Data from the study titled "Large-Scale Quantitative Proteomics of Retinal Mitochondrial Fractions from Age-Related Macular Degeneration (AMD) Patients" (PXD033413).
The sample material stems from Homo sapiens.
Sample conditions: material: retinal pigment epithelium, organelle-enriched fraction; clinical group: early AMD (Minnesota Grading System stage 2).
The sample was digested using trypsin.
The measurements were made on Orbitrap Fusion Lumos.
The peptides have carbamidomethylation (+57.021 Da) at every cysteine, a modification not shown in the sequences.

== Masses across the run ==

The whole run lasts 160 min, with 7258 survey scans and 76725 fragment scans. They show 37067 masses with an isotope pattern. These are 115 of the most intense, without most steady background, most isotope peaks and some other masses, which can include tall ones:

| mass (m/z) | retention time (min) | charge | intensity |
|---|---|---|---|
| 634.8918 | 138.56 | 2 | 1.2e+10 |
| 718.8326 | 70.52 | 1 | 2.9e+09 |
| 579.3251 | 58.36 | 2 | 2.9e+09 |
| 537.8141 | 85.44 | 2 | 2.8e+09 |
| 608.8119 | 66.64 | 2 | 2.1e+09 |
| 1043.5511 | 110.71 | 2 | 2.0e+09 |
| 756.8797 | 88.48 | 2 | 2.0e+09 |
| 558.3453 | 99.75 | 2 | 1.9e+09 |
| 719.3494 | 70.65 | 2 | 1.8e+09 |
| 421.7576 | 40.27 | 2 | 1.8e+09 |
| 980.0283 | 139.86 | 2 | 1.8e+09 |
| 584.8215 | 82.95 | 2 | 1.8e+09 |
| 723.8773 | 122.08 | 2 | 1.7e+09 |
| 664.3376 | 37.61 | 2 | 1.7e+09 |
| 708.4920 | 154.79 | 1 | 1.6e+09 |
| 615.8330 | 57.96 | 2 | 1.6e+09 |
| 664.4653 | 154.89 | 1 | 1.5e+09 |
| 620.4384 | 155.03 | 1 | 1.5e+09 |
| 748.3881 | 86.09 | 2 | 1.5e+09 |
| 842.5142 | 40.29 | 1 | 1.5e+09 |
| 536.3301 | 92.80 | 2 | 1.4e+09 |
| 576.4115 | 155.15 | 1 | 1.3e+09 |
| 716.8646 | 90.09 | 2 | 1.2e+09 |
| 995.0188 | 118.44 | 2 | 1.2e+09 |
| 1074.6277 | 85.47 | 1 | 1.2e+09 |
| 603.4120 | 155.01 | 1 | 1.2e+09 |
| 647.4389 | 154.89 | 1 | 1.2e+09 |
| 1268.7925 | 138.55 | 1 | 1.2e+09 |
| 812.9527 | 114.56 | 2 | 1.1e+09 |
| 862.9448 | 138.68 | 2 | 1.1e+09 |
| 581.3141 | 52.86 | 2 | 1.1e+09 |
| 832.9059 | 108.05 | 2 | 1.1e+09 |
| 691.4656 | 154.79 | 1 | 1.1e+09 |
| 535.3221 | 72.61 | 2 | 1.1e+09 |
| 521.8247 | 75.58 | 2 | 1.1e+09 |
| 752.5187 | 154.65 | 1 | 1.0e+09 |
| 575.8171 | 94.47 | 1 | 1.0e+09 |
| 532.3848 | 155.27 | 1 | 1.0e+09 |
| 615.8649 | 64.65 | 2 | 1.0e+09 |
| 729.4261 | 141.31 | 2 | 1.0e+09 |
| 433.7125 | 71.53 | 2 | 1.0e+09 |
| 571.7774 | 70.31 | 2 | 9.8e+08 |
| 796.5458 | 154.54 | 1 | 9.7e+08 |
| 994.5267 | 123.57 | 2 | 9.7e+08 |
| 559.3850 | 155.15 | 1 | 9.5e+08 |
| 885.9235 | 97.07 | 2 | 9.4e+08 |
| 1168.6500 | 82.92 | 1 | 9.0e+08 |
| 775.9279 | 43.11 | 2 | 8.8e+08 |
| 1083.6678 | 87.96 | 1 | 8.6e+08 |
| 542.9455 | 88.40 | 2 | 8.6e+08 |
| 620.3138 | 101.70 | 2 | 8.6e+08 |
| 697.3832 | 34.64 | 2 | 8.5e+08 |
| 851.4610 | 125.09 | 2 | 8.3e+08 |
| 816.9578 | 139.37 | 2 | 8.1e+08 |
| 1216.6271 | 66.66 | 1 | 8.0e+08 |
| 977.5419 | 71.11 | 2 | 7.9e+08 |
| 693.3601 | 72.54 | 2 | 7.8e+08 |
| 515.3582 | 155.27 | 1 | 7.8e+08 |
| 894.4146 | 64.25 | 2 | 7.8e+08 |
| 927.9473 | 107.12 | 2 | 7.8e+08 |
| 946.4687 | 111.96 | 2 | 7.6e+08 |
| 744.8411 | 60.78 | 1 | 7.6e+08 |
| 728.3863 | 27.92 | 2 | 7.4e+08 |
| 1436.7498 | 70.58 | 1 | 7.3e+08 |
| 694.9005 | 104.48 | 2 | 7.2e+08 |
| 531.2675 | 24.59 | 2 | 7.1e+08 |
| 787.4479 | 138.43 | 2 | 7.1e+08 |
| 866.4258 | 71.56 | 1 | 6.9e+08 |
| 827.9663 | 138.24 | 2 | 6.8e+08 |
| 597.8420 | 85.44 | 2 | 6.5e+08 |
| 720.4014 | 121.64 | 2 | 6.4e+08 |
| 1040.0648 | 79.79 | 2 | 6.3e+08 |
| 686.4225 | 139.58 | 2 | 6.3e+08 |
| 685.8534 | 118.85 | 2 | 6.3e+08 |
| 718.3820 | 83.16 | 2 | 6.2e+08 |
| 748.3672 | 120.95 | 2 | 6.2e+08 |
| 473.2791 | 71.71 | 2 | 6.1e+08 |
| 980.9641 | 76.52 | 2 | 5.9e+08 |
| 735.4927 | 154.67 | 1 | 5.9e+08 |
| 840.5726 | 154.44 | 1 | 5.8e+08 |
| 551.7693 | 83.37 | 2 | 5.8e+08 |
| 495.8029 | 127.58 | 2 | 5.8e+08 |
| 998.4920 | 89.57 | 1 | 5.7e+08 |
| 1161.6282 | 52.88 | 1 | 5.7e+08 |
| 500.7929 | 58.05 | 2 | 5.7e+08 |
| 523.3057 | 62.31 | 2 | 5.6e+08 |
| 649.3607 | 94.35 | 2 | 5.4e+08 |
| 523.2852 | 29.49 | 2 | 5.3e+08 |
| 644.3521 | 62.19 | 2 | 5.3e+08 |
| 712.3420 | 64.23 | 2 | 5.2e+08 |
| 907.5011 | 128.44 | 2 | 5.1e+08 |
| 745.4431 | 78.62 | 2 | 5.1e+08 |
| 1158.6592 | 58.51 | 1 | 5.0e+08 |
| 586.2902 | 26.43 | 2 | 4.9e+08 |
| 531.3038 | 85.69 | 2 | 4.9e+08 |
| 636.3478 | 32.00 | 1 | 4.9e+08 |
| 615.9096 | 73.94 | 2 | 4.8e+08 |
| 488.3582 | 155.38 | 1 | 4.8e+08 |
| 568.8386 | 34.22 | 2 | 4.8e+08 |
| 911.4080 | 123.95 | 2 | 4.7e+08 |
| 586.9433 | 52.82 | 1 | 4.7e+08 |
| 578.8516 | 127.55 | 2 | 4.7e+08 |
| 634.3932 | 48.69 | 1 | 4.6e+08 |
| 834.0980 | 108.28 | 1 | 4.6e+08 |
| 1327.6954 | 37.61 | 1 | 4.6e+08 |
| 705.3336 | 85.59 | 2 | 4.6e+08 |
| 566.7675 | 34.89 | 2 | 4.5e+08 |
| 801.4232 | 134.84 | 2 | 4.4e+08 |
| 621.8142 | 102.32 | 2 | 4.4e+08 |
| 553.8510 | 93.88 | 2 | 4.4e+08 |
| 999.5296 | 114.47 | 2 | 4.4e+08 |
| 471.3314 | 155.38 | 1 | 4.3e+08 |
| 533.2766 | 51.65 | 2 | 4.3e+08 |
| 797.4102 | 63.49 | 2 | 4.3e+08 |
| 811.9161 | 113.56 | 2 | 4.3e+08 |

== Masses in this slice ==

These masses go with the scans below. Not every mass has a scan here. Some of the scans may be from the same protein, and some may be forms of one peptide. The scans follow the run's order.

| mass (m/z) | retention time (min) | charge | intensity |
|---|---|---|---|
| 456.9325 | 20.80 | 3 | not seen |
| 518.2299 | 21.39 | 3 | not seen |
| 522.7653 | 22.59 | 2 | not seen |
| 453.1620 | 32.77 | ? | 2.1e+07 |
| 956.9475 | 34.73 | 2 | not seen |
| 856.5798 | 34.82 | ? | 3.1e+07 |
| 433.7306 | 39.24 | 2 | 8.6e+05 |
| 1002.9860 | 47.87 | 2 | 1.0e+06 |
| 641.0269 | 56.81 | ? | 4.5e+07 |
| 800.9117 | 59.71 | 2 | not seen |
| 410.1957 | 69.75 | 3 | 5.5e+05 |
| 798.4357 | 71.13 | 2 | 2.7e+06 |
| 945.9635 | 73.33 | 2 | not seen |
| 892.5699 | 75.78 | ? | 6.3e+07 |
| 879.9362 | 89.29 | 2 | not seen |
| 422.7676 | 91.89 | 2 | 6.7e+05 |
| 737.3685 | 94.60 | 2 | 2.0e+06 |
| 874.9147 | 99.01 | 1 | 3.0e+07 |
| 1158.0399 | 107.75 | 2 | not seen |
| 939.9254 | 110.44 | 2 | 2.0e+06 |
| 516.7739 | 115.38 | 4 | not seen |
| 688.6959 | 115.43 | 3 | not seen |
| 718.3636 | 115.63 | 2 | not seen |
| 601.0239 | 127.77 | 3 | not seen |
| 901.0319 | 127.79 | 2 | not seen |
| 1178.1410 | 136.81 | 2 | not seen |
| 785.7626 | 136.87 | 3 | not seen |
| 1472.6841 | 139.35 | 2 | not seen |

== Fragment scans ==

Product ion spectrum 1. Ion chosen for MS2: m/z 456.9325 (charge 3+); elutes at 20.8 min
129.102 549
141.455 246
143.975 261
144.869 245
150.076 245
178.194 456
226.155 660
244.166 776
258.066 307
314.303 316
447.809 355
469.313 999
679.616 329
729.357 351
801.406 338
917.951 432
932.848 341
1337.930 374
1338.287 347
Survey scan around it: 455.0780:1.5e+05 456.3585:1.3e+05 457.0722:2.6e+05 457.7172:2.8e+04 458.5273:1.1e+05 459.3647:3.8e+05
Best hit: KGKPSSDTVPKPK
Conf.: high, 90%
From: DNA topoisomerase 2-beta (TOP2B, Q02880)
Interpreted peaks:
y2 244.166
y4 469.313
b8 801.406
y1-H2O 129.102
y2-H2O 226.155

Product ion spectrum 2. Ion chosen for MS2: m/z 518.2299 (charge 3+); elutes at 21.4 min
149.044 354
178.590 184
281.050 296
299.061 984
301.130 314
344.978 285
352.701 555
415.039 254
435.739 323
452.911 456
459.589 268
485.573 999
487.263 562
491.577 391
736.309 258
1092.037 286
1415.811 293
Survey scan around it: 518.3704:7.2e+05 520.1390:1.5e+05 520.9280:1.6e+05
Best hit: unassigned

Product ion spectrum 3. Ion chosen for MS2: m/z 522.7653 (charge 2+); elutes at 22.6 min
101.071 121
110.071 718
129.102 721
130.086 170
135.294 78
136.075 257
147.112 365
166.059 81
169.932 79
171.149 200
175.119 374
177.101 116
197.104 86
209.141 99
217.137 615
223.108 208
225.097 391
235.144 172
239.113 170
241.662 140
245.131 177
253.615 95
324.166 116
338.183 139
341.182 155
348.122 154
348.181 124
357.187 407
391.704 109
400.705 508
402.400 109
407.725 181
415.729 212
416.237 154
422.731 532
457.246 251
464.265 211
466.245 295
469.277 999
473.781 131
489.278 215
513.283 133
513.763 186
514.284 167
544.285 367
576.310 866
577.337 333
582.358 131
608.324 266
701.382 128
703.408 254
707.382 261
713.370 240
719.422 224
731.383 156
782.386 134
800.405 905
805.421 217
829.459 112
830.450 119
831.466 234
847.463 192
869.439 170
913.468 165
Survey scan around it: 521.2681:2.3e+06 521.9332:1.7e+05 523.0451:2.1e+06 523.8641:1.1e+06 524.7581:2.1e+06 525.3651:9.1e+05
Best hit: MLSHSSGAVR
Conf.: very high, 99%
From: Protein FAM234A (FAM234A, Q9H0X4)
Interpreted peaks:
y1 175.119
y5 489.278
y6 576.310
y7 713.370
y7(2+) 357.187
y8 800.405
y8(2+) 400.705
y9(2+) 457.246
b2 245.131
y7-H2O(2+) 348.181
y8-H2O 782.386
y8-H2O(2+) 391.704
a2 217.137
p-H2O(2+) 513.763
int LSH 338.183
imm. H 110.071

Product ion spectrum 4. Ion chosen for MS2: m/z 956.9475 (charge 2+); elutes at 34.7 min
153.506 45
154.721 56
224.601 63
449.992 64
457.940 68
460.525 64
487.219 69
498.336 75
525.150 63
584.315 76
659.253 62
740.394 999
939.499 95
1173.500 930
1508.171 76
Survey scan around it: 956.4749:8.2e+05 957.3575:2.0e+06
Best hit: REESEAVEAGDPPEELR
Conf.: low, 60%
From: Tyrosine-protein phosphatase non-receptor type 23 (PTPN23, Q9H3S7), if the peptide is right
Interpreted peaks:
y6 740.394
b11 1173.500

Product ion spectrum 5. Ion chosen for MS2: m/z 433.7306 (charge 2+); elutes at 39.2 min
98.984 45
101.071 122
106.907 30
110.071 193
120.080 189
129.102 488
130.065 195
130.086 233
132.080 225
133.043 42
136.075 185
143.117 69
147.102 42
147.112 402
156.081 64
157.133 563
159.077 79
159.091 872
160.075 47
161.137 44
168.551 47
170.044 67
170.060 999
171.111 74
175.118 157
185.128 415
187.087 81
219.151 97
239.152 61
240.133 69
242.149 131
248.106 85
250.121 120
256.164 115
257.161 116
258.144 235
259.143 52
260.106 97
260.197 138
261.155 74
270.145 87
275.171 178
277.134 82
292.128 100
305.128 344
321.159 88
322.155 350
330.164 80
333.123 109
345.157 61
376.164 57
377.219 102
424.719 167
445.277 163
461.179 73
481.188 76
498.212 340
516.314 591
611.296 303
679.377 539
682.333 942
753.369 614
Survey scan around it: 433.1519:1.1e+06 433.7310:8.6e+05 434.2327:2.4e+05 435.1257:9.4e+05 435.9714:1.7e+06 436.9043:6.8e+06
Best hit: LAALCYR
Conf.: very high, 99%
From: Probable D-lactate dehydrogenase, mitochondrial (LDHD, Q86WU2) (or a close relative)
Interpreted peaks:
y1 175.118
y3 498.212
y4 611.296
y5 682.333
y6 753.369
b2 185.128
b3 256.164
y2-NH3 321.159
y3-NH3 481.188
a2 157.133
int ALC 345.157
imm. C(cam) 133.043
imm. Y 136.075

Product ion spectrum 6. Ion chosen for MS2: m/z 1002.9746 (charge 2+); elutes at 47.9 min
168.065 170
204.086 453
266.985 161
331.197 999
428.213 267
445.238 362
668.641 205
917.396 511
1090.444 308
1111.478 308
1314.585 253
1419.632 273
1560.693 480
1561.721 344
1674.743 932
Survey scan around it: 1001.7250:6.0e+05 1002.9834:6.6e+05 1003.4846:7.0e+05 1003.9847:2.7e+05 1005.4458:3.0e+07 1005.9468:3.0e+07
Best hit: CGCKRLEDEQPSTLSPK
Conf.: low, 60%
From: Isoform 2 of Calcium-activated potassium channel subunit alpha-1 (KCNMA1, Q12791-2), if the peptide is right
Interpreted peaks:
y3 331.197
b14 1674.743

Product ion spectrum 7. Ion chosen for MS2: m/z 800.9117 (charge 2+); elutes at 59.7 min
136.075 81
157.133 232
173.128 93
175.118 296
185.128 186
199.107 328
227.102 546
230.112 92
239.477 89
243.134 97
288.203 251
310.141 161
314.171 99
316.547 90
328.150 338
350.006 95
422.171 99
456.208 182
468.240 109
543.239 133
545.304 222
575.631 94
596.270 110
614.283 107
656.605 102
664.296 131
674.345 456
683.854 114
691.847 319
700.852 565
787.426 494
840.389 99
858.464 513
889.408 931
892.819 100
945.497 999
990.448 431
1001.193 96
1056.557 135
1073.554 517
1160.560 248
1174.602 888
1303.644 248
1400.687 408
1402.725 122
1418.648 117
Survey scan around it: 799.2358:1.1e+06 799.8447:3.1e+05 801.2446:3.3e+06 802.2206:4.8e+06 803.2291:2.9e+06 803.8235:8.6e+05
Best hit: LSPETQSAIEQEIR
Conf.: very high, 99%
From: ATP-dependent zinc metalloprotease YME1L1 (YME1L1, Q96TA2)
Interpreted peaks:
y1 175.118
y2 288.203
y4 545.304
y5 674.345
y6 787.426
y7 858.464
y8 945.497
y9 1073.554
y10 1174.602
y11 1303.644
y12 1400.687
y12(2+) 700.852
y12-H2O(2+) 691.847
a2 173.128
int PE-CO 199.107
int PE 227.102
int TQ 230.112
int IE 243.134
int PET-H2O 310.141
int PET 328.150
int PETQ 456.208
int PETQS 543.239
Probably co-isolated: ALEEGLTPQEICDK (2+), giving b2 185.128, b3 314.171, y3 422.171, y5 664.296, y7 889.408, y8 990.448, y10 1160.560, y12 1418.648

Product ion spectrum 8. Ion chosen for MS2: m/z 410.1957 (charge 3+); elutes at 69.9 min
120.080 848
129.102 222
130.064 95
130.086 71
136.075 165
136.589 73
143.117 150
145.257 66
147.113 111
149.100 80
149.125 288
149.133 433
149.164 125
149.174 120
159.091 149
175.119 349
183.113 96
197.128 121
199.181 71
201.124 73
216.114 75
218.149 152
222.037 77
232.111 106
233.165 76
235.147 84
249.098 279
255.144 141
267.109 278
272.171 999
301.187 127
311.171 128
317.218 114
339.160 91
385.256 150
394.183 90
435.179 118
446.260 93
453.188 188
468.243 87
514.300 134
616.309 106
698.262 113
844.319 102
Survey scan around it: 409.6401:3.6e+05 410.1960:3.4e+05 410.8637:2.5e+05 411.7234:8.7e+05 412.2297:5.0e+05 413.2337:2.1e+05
Best hit: EHWFDELPR
Conf.: very high, 99%
From: Two pore channel protein 1 (TPCN1, Q9ULQ1)
Interpreted peaks:
y1 175.119
y2 272.171
y2(2+) 136.589
y3 385.256
y4 514.300
b2 267.109
b3 453.188
b6 844.319
y2-NH3 255.144
b2-H2O 249.098
b3-H2O 435.179
imm. F 120.080
imm. W 159.091

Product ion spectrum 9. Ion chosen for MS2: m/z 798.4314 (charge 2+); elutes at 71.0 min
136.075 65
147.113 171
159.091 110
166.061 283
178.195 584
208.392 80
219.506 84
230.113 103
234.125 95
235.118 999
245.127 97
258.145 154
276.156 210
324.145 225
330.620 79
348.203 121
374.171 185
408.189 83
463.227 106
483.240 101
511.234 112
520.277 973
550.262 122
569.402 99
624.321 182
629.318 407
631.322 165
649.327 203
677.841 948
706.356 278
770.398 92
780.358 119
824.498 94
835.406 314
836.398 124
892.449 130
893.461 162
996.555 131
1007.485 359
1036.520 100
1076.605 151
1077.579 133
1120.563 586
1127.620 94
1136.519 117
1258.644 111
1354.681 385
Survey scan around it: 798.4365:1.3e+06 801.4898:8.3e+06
Best hit: IKPHIDSVWPFEK
Conf.: very high, 99%
From: Synaptic vesicle membrane protein VAT-1 homolog (VAT1, Q99536)
Interpreted peaks:
y1 147.113
y2 276.156
y4 520.277
y5 706.356
y7 892.449
y8 1007.485
y9 1120.563
y10(2+) 629.318
y11 1354.681
y11(2+) 677.841
y2-H2O 258.145
int PH 235.118
int PF 245.127
int PHI 348.203
int PFE 374.171
int PHID 463.227
int PHIDS 550.262
int PHIDSV 649.327
imm. W 159.091

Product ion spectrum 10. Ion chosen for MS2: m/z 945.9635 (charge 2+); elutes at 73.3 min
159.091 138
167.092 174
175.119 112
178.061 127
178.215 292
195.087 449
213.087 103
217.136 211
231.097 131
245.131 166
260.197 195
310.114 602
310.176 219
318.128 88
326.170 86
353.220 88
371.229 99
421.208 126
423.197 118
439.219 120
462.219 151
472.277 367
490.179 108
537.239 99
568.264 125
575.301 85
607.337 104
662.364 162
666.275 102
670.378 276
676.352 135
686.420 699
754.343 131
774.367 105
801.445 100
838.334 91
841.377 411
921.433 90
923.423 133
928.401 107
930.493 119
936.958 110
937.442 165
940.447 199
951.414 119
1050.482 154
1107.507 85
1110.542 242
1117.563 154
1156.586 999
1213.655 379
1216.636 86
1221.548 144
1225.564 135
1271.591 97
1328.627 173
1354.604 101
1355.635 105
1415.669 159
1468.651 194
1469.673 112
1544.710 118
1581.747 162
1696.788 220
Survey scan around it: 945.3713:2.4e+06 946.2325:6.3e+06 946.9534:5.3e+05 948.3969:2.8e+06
Best hit: KTDNSEVFWNPTPDIK
Conf.: high, 90%
From: Oxysterol-binding protein-related protein 8 (OSBPL8, Q9BZF1)
Interpreted peaks:
y2 260.197
y4 472.277
y6 670.378
y9 1117.563
y10 1216.636
b7 774.367
b8 921.433
b9 1107.507
b10 1221.548
y12-NH3 1415.669
p-H2O(2+) 936.958
p-NH3(2+) 937.442
imm. W 159.091
Probably co-isolated: GHDLNEDGLVSWEEYK (2+), giving b2 195.087, b3 310.114, y2 310.176, b4 423.197, y3 439.219, b5 537.239, y4 568.264, y5 754.343, b8 838.334, y6 841.377, y7 940.447, b9 951.414, b10 1050.482, y9 1110.542, y12 1468.651, y13 1581.747

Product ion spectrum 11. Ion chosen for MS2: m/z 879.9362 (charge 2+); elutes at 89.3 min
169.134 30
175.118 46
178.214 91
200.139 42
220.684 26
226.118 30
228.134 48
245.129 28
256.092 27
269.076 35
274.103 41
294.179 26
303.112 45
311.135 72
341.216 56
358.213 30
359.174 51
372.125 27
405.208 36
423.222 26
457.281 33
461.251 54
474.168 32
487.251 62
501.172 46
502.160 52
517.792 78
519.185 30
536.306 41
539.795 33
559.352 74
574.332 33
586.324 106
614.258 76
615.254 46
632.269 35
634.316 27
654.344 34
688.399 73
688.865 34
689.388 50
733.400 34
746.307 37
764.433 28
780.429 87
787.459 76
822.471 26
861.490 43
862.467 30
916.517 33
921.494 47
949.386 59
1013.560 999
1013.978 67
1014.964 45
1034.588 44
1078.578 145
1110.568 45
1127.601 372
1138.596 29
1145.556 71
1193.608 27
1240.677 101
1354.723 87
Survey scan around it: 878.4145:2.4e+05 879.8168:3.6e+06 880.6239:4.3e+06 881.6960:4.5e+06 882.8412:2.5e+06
Best hit: ESGMNLNPEVEGTLIR
Conf.: very high, 99%
From: Ribosome-recycling factor, mitochondrial (MRRF, Q96E11)
Interpreted peaks:
y1 175.118
y5 559.352
y6 688.399
y7 787.459
y8 916.517
y9 1013.560
y10 1127.601
y11 1240.677
y12 1354.723
b3 274.103
b5 519.185
b6 632.269
b7 746.307
y10-NH3 1110.568
b3-H2O 256.092
b5-H2O 501.172
b5-NH3 502.160
b6-H2O 614.258
b6-NH3 615.254
int NL-CO 200.139
int NL 228.134
int GMN 303.112
int MNL 359.174

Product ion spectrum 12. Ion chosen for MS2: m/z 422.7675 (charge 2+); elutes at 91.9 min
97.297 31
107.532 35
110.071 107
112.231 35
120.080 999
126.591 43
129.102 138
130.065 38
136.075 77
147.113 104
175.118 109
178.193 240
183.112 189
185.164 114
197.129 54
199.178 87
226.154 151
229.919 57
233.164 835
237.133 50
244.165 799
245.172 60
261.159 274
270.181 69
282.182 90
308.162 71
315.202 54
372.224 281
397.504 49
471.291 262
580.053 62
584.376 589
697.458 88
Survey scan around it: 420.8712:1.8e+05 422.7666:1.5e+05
Best hit: LFIGGIPK
Conf.: moderate, 70%
From: RNA-binding protein 47 (RBM47, A0AV96), if the peptide is right
Interpreted peaks:
y1 147.113
y2 244.165
y5 471.291
y6 584.376
b2 261.159
y1-H2O 129.102
y2-H2O 226.154
a2 233.164
imm. F 120.080

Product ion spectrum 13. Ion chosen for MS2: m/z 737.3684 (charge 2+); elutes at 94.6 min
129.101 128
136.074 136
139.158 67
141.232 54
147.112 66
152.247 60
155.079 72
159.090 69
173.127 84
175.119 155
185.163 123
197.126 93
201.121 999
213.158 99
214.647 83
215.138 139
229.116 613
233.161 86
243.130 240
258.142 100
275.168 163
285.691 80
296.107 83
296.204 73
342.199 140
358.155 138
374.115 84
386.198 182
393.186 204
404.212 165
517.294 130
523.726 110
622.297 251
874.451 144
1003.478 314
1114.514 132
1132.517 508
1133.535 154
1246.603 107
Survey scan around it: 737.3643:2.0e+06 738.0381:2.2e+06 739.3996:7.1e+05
Best hit: DLLEEDELLEQK
Conf.: very high, 99%
From: Tyrosine-protein phosphatase non-receptor type 23 (PTPN23, Q9H3S7)
Interpreted peaks:
y1 147.112
y2 275.168
y3 404.212
y4 517.294
y7 874.451
y8 1003.478
y9 1132.517
b2 229.116
b3 342.199
y1-H2O 129.101
y2-NH3 258.142
y3-H2O 386.198
y9-H2O 1114.514
a2 201.121
int LE-CO 215.138
int LE 243.130
int EED 374.115

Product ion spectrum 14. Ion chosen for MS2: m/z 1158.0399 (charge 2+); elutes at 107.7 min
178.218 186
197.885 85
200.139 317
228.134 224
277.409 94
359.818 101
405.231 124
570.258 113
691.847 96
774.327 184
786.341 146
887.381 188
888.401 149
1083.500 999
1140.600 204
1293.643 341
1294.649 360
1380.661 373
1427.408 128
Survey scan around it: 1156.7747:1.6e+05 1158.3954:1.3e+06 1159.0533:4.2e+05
Best hit: NILDSDNYSPIPVTSEEMYK
Conf.: high, 90%
From: Exocyst complex component 6B (EXOC6B, Q9Y2D4)
Interpreted peaks:
y4 570.258
y6 786.341
y7 887.381
y9 1083.500
y11 1293.643
y12 1380.661
b2 228.134
a2 200.139
y11 iso1 1294.649

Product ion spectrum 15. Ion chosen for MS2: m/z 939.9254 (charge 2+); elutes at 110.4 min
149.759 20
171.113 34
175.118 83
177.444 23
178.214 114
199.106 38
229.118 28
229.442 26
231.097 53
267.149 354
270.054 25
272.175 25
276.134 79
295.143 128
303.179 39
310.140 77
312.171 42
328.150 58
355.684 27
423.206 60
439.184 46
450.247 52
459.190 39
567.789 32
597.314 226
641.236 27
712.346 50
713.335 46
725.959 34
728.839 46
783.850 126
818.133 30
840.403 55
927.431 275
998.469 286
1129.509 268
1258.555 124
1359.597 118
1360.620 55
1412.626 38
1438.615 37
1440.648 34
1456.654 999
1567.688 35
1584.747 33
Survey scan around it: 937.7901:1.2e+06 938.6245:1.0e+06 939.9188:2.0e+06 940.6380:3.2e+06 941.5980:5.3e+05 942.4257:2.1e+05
Best hit: FFQPTEMASQDFFQR
Conf.: very high, 99%
From: AP-2 complex subunit alpha-2 (AP2A2, O94973)
Interpreted peaks:
y1 175.118
y2 303.179
y3 450.247
y4 597.314
y5 712.346
y6 840.403
y7 927.431
y8 998.469
y9 1129.509
y10 1258.555
y11 1359.597
y12 1456.654
y12(2+) 728.839
b2 295.143
b3 423.206
y13-NH3 1567.688
y13-H2O(2+) 783.850
a2 267.149
int PT-CO 171.113
int PT 199.106
int TE 231.097
int FQ 276.134
int PTE-H2O 310.140
int PTE 328.150
int PTEM 459.190

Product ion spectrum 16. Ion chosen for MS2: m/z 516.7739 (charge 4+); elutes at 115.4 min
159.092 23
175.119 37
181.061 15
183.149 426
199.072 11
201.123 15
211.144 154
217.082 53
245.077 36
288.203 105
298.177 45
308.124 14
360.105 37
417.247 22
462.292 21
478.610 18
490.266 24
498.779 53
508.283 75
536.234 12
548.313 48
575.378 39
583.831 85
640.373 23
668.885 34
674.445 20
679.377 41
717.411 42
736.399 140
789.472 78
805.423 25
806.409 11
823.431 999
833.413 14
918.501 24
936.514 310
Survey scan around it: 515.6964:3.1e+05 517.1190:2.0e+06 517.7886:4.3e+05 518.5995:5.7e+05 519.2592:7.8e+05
Best hit: EDLSWPGLAVGNLFHRPR
Conf.: high, 90%
From: Renin receptor (ATP6AP2, O75787)
Interpreted peaks:
y1 175.119
y8(2+) 498.779
y9(2+) 548.313
y10(2+) 583.831
y11(2+) 640.373
y12(2+) 668.885
y13(2+) 717.411
y13(3+) 478.610
b2 245.077
y8-NH3(2+) 490.266
a2 217.082
imm. W 159.092

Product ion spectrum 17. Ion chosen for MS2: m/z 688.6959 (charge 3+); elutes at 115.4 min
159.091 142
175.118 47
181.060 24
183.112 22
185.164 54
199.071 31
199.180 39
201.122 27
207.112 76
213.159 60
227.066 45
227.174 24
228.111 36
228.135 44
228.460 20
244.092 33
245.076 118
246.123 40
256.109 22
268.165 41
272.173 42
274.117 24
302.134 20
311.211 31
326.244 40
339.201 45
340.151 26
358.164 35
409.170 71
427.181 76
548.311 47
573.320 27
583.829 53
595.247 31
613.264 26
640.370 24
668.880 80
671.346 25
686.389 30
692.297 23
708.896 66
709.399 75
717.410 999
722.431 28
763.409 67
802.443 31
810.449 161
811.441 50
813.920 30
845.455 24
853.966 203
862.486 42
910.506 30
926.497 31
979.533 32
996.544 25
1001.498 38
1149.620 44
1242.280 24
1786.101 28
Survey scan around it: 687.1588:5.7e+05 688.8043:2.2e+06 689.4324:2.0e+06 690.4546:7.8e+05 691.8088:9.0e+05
Same neutral mass as scan 16, in a different charge state and at about the same time. Shared peaks include scan 16's b2, y1, y9(2+), y10(2+), y11(2+), y12(2+) and y13(2+).
Best hit: EDLSWPGLAVGNLFHRPR
Conf.: very high, 99%
From: Renin receptor (ATP6AP2, O75787)
Interpreted peaks:
y1 175.118
y2 272.173
y8 996.544
y9(2+) 548.311
y10(2+) 583.829
y11(2+) 640.370
y12(2+) 668.880
y13(2+) 717.410
y14(2+) 810.449
y15(2+) 853.966
y16(2+) 910.506
b2 245.076
b3 358.164
y8-NH3 979.533
y10-NH3 1149.620
y13-NH3(2+) 708.896
y15-NH3(2+) 845.455
b2-H2O 227.066
b3-H2O 340.151
b4-H2O 427.181
b5-H2O 613.264
int LS-H2O 183.112
int LS 201.122
int NL 228.135
int SW-CO 246.123
int SW-H2O 256.109
int PGL 268.165
int SW 274.117
int PGLA 339.201
imm. W 159.091
y13-NH3(2+) iso1 709.399

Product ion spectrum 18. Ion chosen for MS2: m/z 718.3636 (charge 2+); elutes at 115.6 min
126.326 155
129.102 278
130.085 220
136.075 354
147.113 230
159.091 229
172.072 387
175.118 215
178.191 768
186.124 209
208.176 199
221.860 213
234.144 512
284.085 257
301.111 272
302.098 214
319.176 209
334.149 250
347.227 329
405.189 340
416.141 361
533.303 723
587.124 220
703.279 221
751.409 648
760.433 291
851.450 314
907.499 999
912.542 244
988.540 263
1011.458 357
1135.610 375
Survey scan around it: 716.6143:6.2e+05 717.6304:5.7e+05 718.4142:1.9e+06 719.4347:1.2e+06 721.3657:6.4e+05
Best hit: NGEDLGVAFWISK
Conf.: very high, 99%
From: Heterogeneous nuclear ribonucleoprotein U-like protein 2 (HNRNPUL2, Q1KMD3)
Interpreted peaks:
y1 147.113
y2 234.144
y3 347.227
y4 533.303
y6 751.409
y8 907.499
y10 1135.610
b2 172.072
b3 301.111
b4 416.141
y1-H2O 129.102
y1-NH3 130.085
b3-NH3 284.085
int GED 302.098
int AFW 405.189
imm. W 159.091

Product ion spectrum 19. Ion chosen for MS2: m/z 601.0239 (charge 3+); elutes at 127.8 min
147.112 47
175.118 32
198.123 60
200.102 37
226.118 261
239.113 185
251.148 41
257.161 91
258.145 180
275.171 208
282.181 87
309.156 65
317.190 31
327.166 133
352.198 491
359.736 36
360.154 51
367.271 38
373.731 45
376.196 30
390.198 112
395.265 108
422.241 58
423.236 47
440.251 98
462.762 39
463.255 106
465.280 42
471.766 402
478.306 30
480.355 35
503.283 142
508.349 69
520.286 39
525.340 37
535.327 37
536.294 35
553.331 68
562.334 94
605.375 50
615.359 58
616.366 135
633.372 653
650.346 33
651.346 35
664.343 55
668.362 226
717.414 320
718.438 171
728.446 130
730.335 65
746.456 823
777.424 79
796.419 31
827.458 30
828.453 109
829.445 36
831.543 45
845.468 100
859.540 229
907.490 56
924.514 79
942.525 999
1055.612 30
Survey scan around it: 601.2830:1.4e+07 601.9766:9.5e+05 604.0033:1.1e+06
Best hit: THLPLALLPQTLLDQK
Conf.: very high, 99%
From: Sulfotransferase 1A1 (SULT1A1, P50225) (or a close relative)
Interpreted peaks:
y1 147.112
y2 275.171
y3 390.198
y4 503.283
y5 616.366
y6 717.414
y7 845.468
y7(2+) 423.236
y8 942.525
y8(2+) 471.766
y9 1055.612
b2 239.113
b3 352.198
b5 562.334
b6 633.372
b6(2+) 317.190
b7 746.456
b7(2+) 373.731
b8 859.540
y2-H2O 257.161
y2-NH3 258.145
y7-H2O 827.458
y7-NH3 828.453
y8-H2O 924.514
y8-H2O(2+) 462.762
y8-NH3(2+) 463.255
b6-H2O 615.359
b7-H2O 728.446
a6 605.375
a8 831.543
int PQ-CO 198.123
int PQ 226.118
int HL 251.148
int PLA 282.181
int PQT-H2O 309.156
int PQT 327.166
int LPLA 395.265
int LPQT 440.251
int PLALL 508.349
int PQTLL 553.331
int PQTLLD 668.362

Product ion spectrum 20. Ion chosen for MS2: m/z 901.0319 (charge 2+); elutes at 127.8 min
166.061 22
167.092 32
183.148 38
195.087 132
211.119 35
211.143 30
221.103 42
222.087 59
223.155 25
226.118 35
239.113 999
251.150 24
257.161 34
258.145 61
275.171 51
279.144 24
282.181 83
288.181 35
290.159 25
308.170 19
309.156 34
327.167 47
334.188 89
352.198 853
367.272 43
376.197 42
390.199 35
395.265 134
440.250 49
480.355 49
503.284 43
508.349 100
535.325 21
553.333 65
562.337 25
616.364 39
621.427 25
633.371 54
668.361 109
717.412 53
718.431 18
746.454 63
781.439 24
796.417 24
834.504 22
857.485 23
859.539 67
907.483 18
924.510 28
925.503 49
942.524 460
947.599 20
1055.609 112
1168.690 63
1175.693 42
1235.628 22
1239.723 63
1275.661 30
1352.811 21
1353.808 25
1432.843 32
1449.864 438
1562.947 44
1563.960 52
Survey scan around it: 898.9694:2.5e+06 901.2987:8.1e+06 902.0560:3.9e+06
The same neutral mass as scan 19, in a different charge state and at about the same time. Recurring here: that scan's b8, y2, y3, y4, y5, y6, y8 and y9.
Best hit: THLPLALLPQTLLDQK
Conf.: very high, 99%
From: Sulfotransferase 1A1 (SULT1A1, P50225) (or a close relative)
Interpreted peaks:
y2 275.171
y3 390.199
y4 503.284
y5 616.364
y6 717.412
y8 942.524
y9 1055.609
y10 1168.690
y11 1239.723
y12 1352.811
y13 1449.864
y14 1562.947
b2 239.113
b3 352.198
b5 562.337
b6 633.371
b7 746.454
b8 859.539
y2-H2O 257.161
y2-NH3 258.145
y8-H2O 924.510
y8-NH3 925.503
y13-NH3 1432.843
b2-H2O 221.103
b3-H2O 334.188
a2 211.119
int LP-CO 183.148
int LP 211.143
int HL-CO 223.155
int PQ 226.118
int HL 251.150
int PLA 282.181
int PQT-H2O 309.156
int PQT 327.167
int LPLA 395.265
int LPQT 440.250
int PLALL 508.349
int PQTLL 553.333
int PQTLLD 668.361
y12 iso1 1353.808
y14 iso1 1563.960

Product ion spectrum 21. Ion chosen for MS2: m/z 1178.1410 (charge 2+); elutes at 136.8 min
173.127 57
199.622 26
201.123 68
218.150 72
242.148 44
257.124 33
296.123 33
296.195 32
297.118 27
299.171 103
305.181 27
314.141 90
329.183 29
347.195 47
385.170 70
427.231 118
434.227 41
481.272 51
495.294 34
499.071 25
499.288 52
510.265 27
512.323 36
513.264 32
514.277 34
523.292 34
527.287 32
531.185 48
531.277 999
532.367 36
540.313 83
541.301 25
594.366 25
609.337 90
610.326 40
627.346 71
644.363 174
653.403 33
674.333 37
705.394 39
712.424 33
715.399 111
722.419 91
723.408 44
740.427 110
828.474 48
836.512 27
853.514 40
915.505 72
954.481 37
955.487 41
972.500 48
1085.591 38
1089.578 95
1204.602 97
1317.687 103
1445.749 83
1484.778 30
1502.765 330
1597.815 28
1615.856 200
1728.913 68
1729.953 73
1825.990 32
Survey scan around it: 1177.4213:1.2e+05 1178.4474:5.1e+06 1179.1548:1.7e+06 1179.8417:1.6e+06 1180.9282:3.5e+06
Best hit: TVLGQQILGQLDSSSLALPSEAK
Conf.: very high, 99%
From: Plakophilin-2 (PKP2, Q99959)
Interpreted peaks:
y2 218.150
y3 347.195
y4 434.227
y5 531.277
y6 644.363
y7 715.399
y8 828.474
y9 915.505
y11 1089.578
y12 1204.602
y13 1317.687
y14 1445.749
y15 1502.765
y16 1615.856
b2 201.123
b5 499.288
b6 627.346
b7 740.427
b8 853.514
y3-H2O 329.183
y5-H2O 513.264
y15-H2O 1484.778
b3-H2O 296.195
b5-H2O 481.272
b6-H2O 609.337
b6-NH3 610.326
b7-H2O 722.419
b7-NH3 723.408
a2 173.127
int QI 242.148
int QQ 257.124
int LGQ 299.171
int PSEA 385.170
int LGQQ 427.231

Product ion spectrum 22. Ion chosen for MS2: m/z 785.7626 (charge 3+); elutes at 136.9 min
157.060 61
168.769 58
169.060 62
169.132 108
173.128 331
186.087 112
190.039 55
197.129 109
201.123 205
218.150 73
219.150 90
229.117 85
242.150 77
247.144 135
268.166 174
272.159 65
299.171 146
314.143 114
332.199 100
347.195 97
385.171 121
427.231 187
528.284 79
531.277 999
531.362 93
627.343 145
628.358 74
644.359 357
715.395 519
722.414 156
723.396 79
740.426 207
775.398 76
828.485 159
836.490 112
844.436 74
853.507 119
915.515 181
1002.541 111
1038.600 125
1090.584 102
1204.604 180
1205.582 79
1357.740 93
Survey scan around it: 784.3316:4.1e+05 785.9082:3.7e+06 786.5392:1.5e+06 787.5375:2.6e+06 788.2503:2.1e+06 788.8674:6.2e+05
The same neutral mass as scan 21, in a different charge state and at about the same time. Recurring here: scan 21's y2, y3, y5, y6, y7, y8, y9 and y12.
Best hit: TVLGQQILGQLDSSSLALPSEAK
Conf.: very high, 99%
From: Plakophilin-2 (PKP2, Q99959)
Interpreted peaks:
y2 218.150
y3 347.195
y5 531.277
y6 644.359
y7 715.395
y8 828.485
y9 915.515
y10 1002.541
y12 1204.604
b2 201.123
b6 627.343
b7 740.426
b8 853.507
b10 1038.600
b7-H2O 722.414
b7-NH3 723.396
b8-NH3 836.490
a2 173.128
int GQ 186.087
int LD 229.117
int QI 242.150
int SLA 272.159
int LGQ 299.171
int GQQ 314.143
int PSEA 385.171
int LGQQ 427.231

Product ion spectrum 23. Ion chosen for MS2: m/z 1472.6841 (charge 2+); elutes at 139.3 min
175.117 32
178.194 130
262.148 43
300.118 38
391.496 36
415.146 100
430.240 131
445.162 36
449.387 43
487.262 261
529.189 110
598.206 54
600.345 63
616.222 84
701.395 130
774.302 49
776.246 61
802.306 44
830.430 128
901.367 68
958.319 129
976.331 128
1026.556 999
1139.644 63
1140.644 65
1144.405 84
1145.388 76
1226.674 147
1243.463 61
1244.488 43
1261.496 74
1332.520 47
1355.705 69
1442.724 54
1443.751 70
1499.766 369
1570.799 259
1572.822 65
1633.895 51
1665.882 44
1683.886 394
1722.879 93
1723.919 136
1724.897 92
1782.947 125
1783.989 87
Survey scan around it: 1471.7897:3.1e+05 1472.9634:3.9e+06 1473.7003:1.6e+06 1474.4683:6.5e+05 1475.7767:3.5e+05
Best hit: (+42.01)-ASCPDSDNSWVLAGSESLPVETLGPASR
Conf.: very high, 99%
From: Pre-B-cell leukemia transcription factor-interacting protein 1 (PBXIP1, Q96AQ6)
Interpreted peaks:
y1 175.117
y2 262.148
y4 430.240
y5 487.262
y6 600.345
y7 701.395
y8 830.430
y10 1026.556
y11 1139.644
y12 1226.674
y13 1355.705
y14 1442.724
y15 1499.766
y16 1570.799
y17 1683.886
y18 1782.947
b9 976.331
b11 1261.496
y17-H2O 1665.882
b9-H2O 958.319
b10-H2O 1144.405
b10-NH3 1145.388
b11-H2O 1243.463
int PDS 300.118
int PDSD 415.146
int PDSDN 529.189
int PDSDNS 616.222
y11 iso1 1140.644

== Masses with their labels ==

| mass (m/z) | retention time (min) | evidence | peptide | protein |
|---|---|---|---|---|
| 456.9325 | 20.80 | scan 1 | KGKPSSDTVPKPK | TOP2B |
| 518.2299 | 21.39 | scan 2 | unlabelled | - |
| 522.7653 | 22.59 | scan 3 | MLSHSSGAVR | FAM234A |
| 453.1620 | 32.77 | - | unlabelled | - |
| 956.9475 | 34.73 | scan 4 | REESEAVEAGDPPEELR (uncertain) | PTPN23, if the peptide is right |
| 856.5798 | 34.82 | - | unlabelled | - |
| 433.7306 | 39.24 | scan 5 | LAALCYR | LDHD (or a close relative) |
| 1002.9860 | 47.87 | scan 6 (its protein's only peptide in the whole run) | CGCKRLEDEQPSTLSPK (uncertain) | KCNMA1, if the peptide is right (rests on one peptide) |
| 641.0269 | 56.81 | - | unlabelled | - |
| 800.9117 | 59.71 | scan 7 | LSPETQSAIEQEIR | YME1L1 |
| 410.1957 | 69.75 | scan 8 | EHWFDELPR | TPCN1 |
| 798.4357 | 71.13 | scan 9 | IKPHIDSVWPFEK | VAT1 |
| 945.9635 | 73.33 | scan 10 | KTDNSEVFWNPTPDIK | OSBPL8 |
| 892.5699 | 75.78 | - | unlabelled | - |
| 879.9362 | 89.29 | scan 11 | ESGMNLNPEVEGTLIR | MRRF |
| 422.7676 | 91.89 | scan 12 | LFIGGIPK (uncertain) | RBM47, if the peptide is right |
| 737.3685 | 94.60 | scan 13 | DLLEEDELLEQK | PTPN23 |
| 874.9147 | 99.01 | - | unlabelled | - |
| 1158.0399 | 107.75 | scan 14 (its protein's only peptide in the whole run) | NILDSDNYSPIPVTSEEMYK | EXOC6B (rests on one peptide) |
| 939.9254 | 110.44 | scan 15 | FFQPTEMASQDFFQR | AP2A2 |
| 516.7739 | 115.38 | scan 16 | EDLSWPGLAVGNLFHRPR | ATP6AP2 |
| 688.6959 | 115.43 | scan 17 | EDLSWPGLAVGNLFHRPR | ATP6AP2 |
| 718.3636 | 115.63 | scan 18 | NGEDLGVAFWISK | HNRNPUL2 |
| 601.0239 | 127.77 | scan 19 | THLPLALLPQTLLDQK | SULT1A1 (or a close relative) |
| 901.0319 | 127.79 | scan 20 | THLPLALLPQTLLDQK | SULT1A1 (or a close relative) |
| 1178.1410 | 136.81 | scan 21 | TVLGQQILGQLDSSSLALPSEAK | PKP2 |
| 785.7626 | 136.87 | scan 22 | TVLGQQILGQLDSSSLALPSEAK | PKP2 |
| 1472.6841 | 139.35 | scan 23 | (+42.01)-ASCPDSDNSWVLAGSESLPVETLGPASR | PBXIP1 |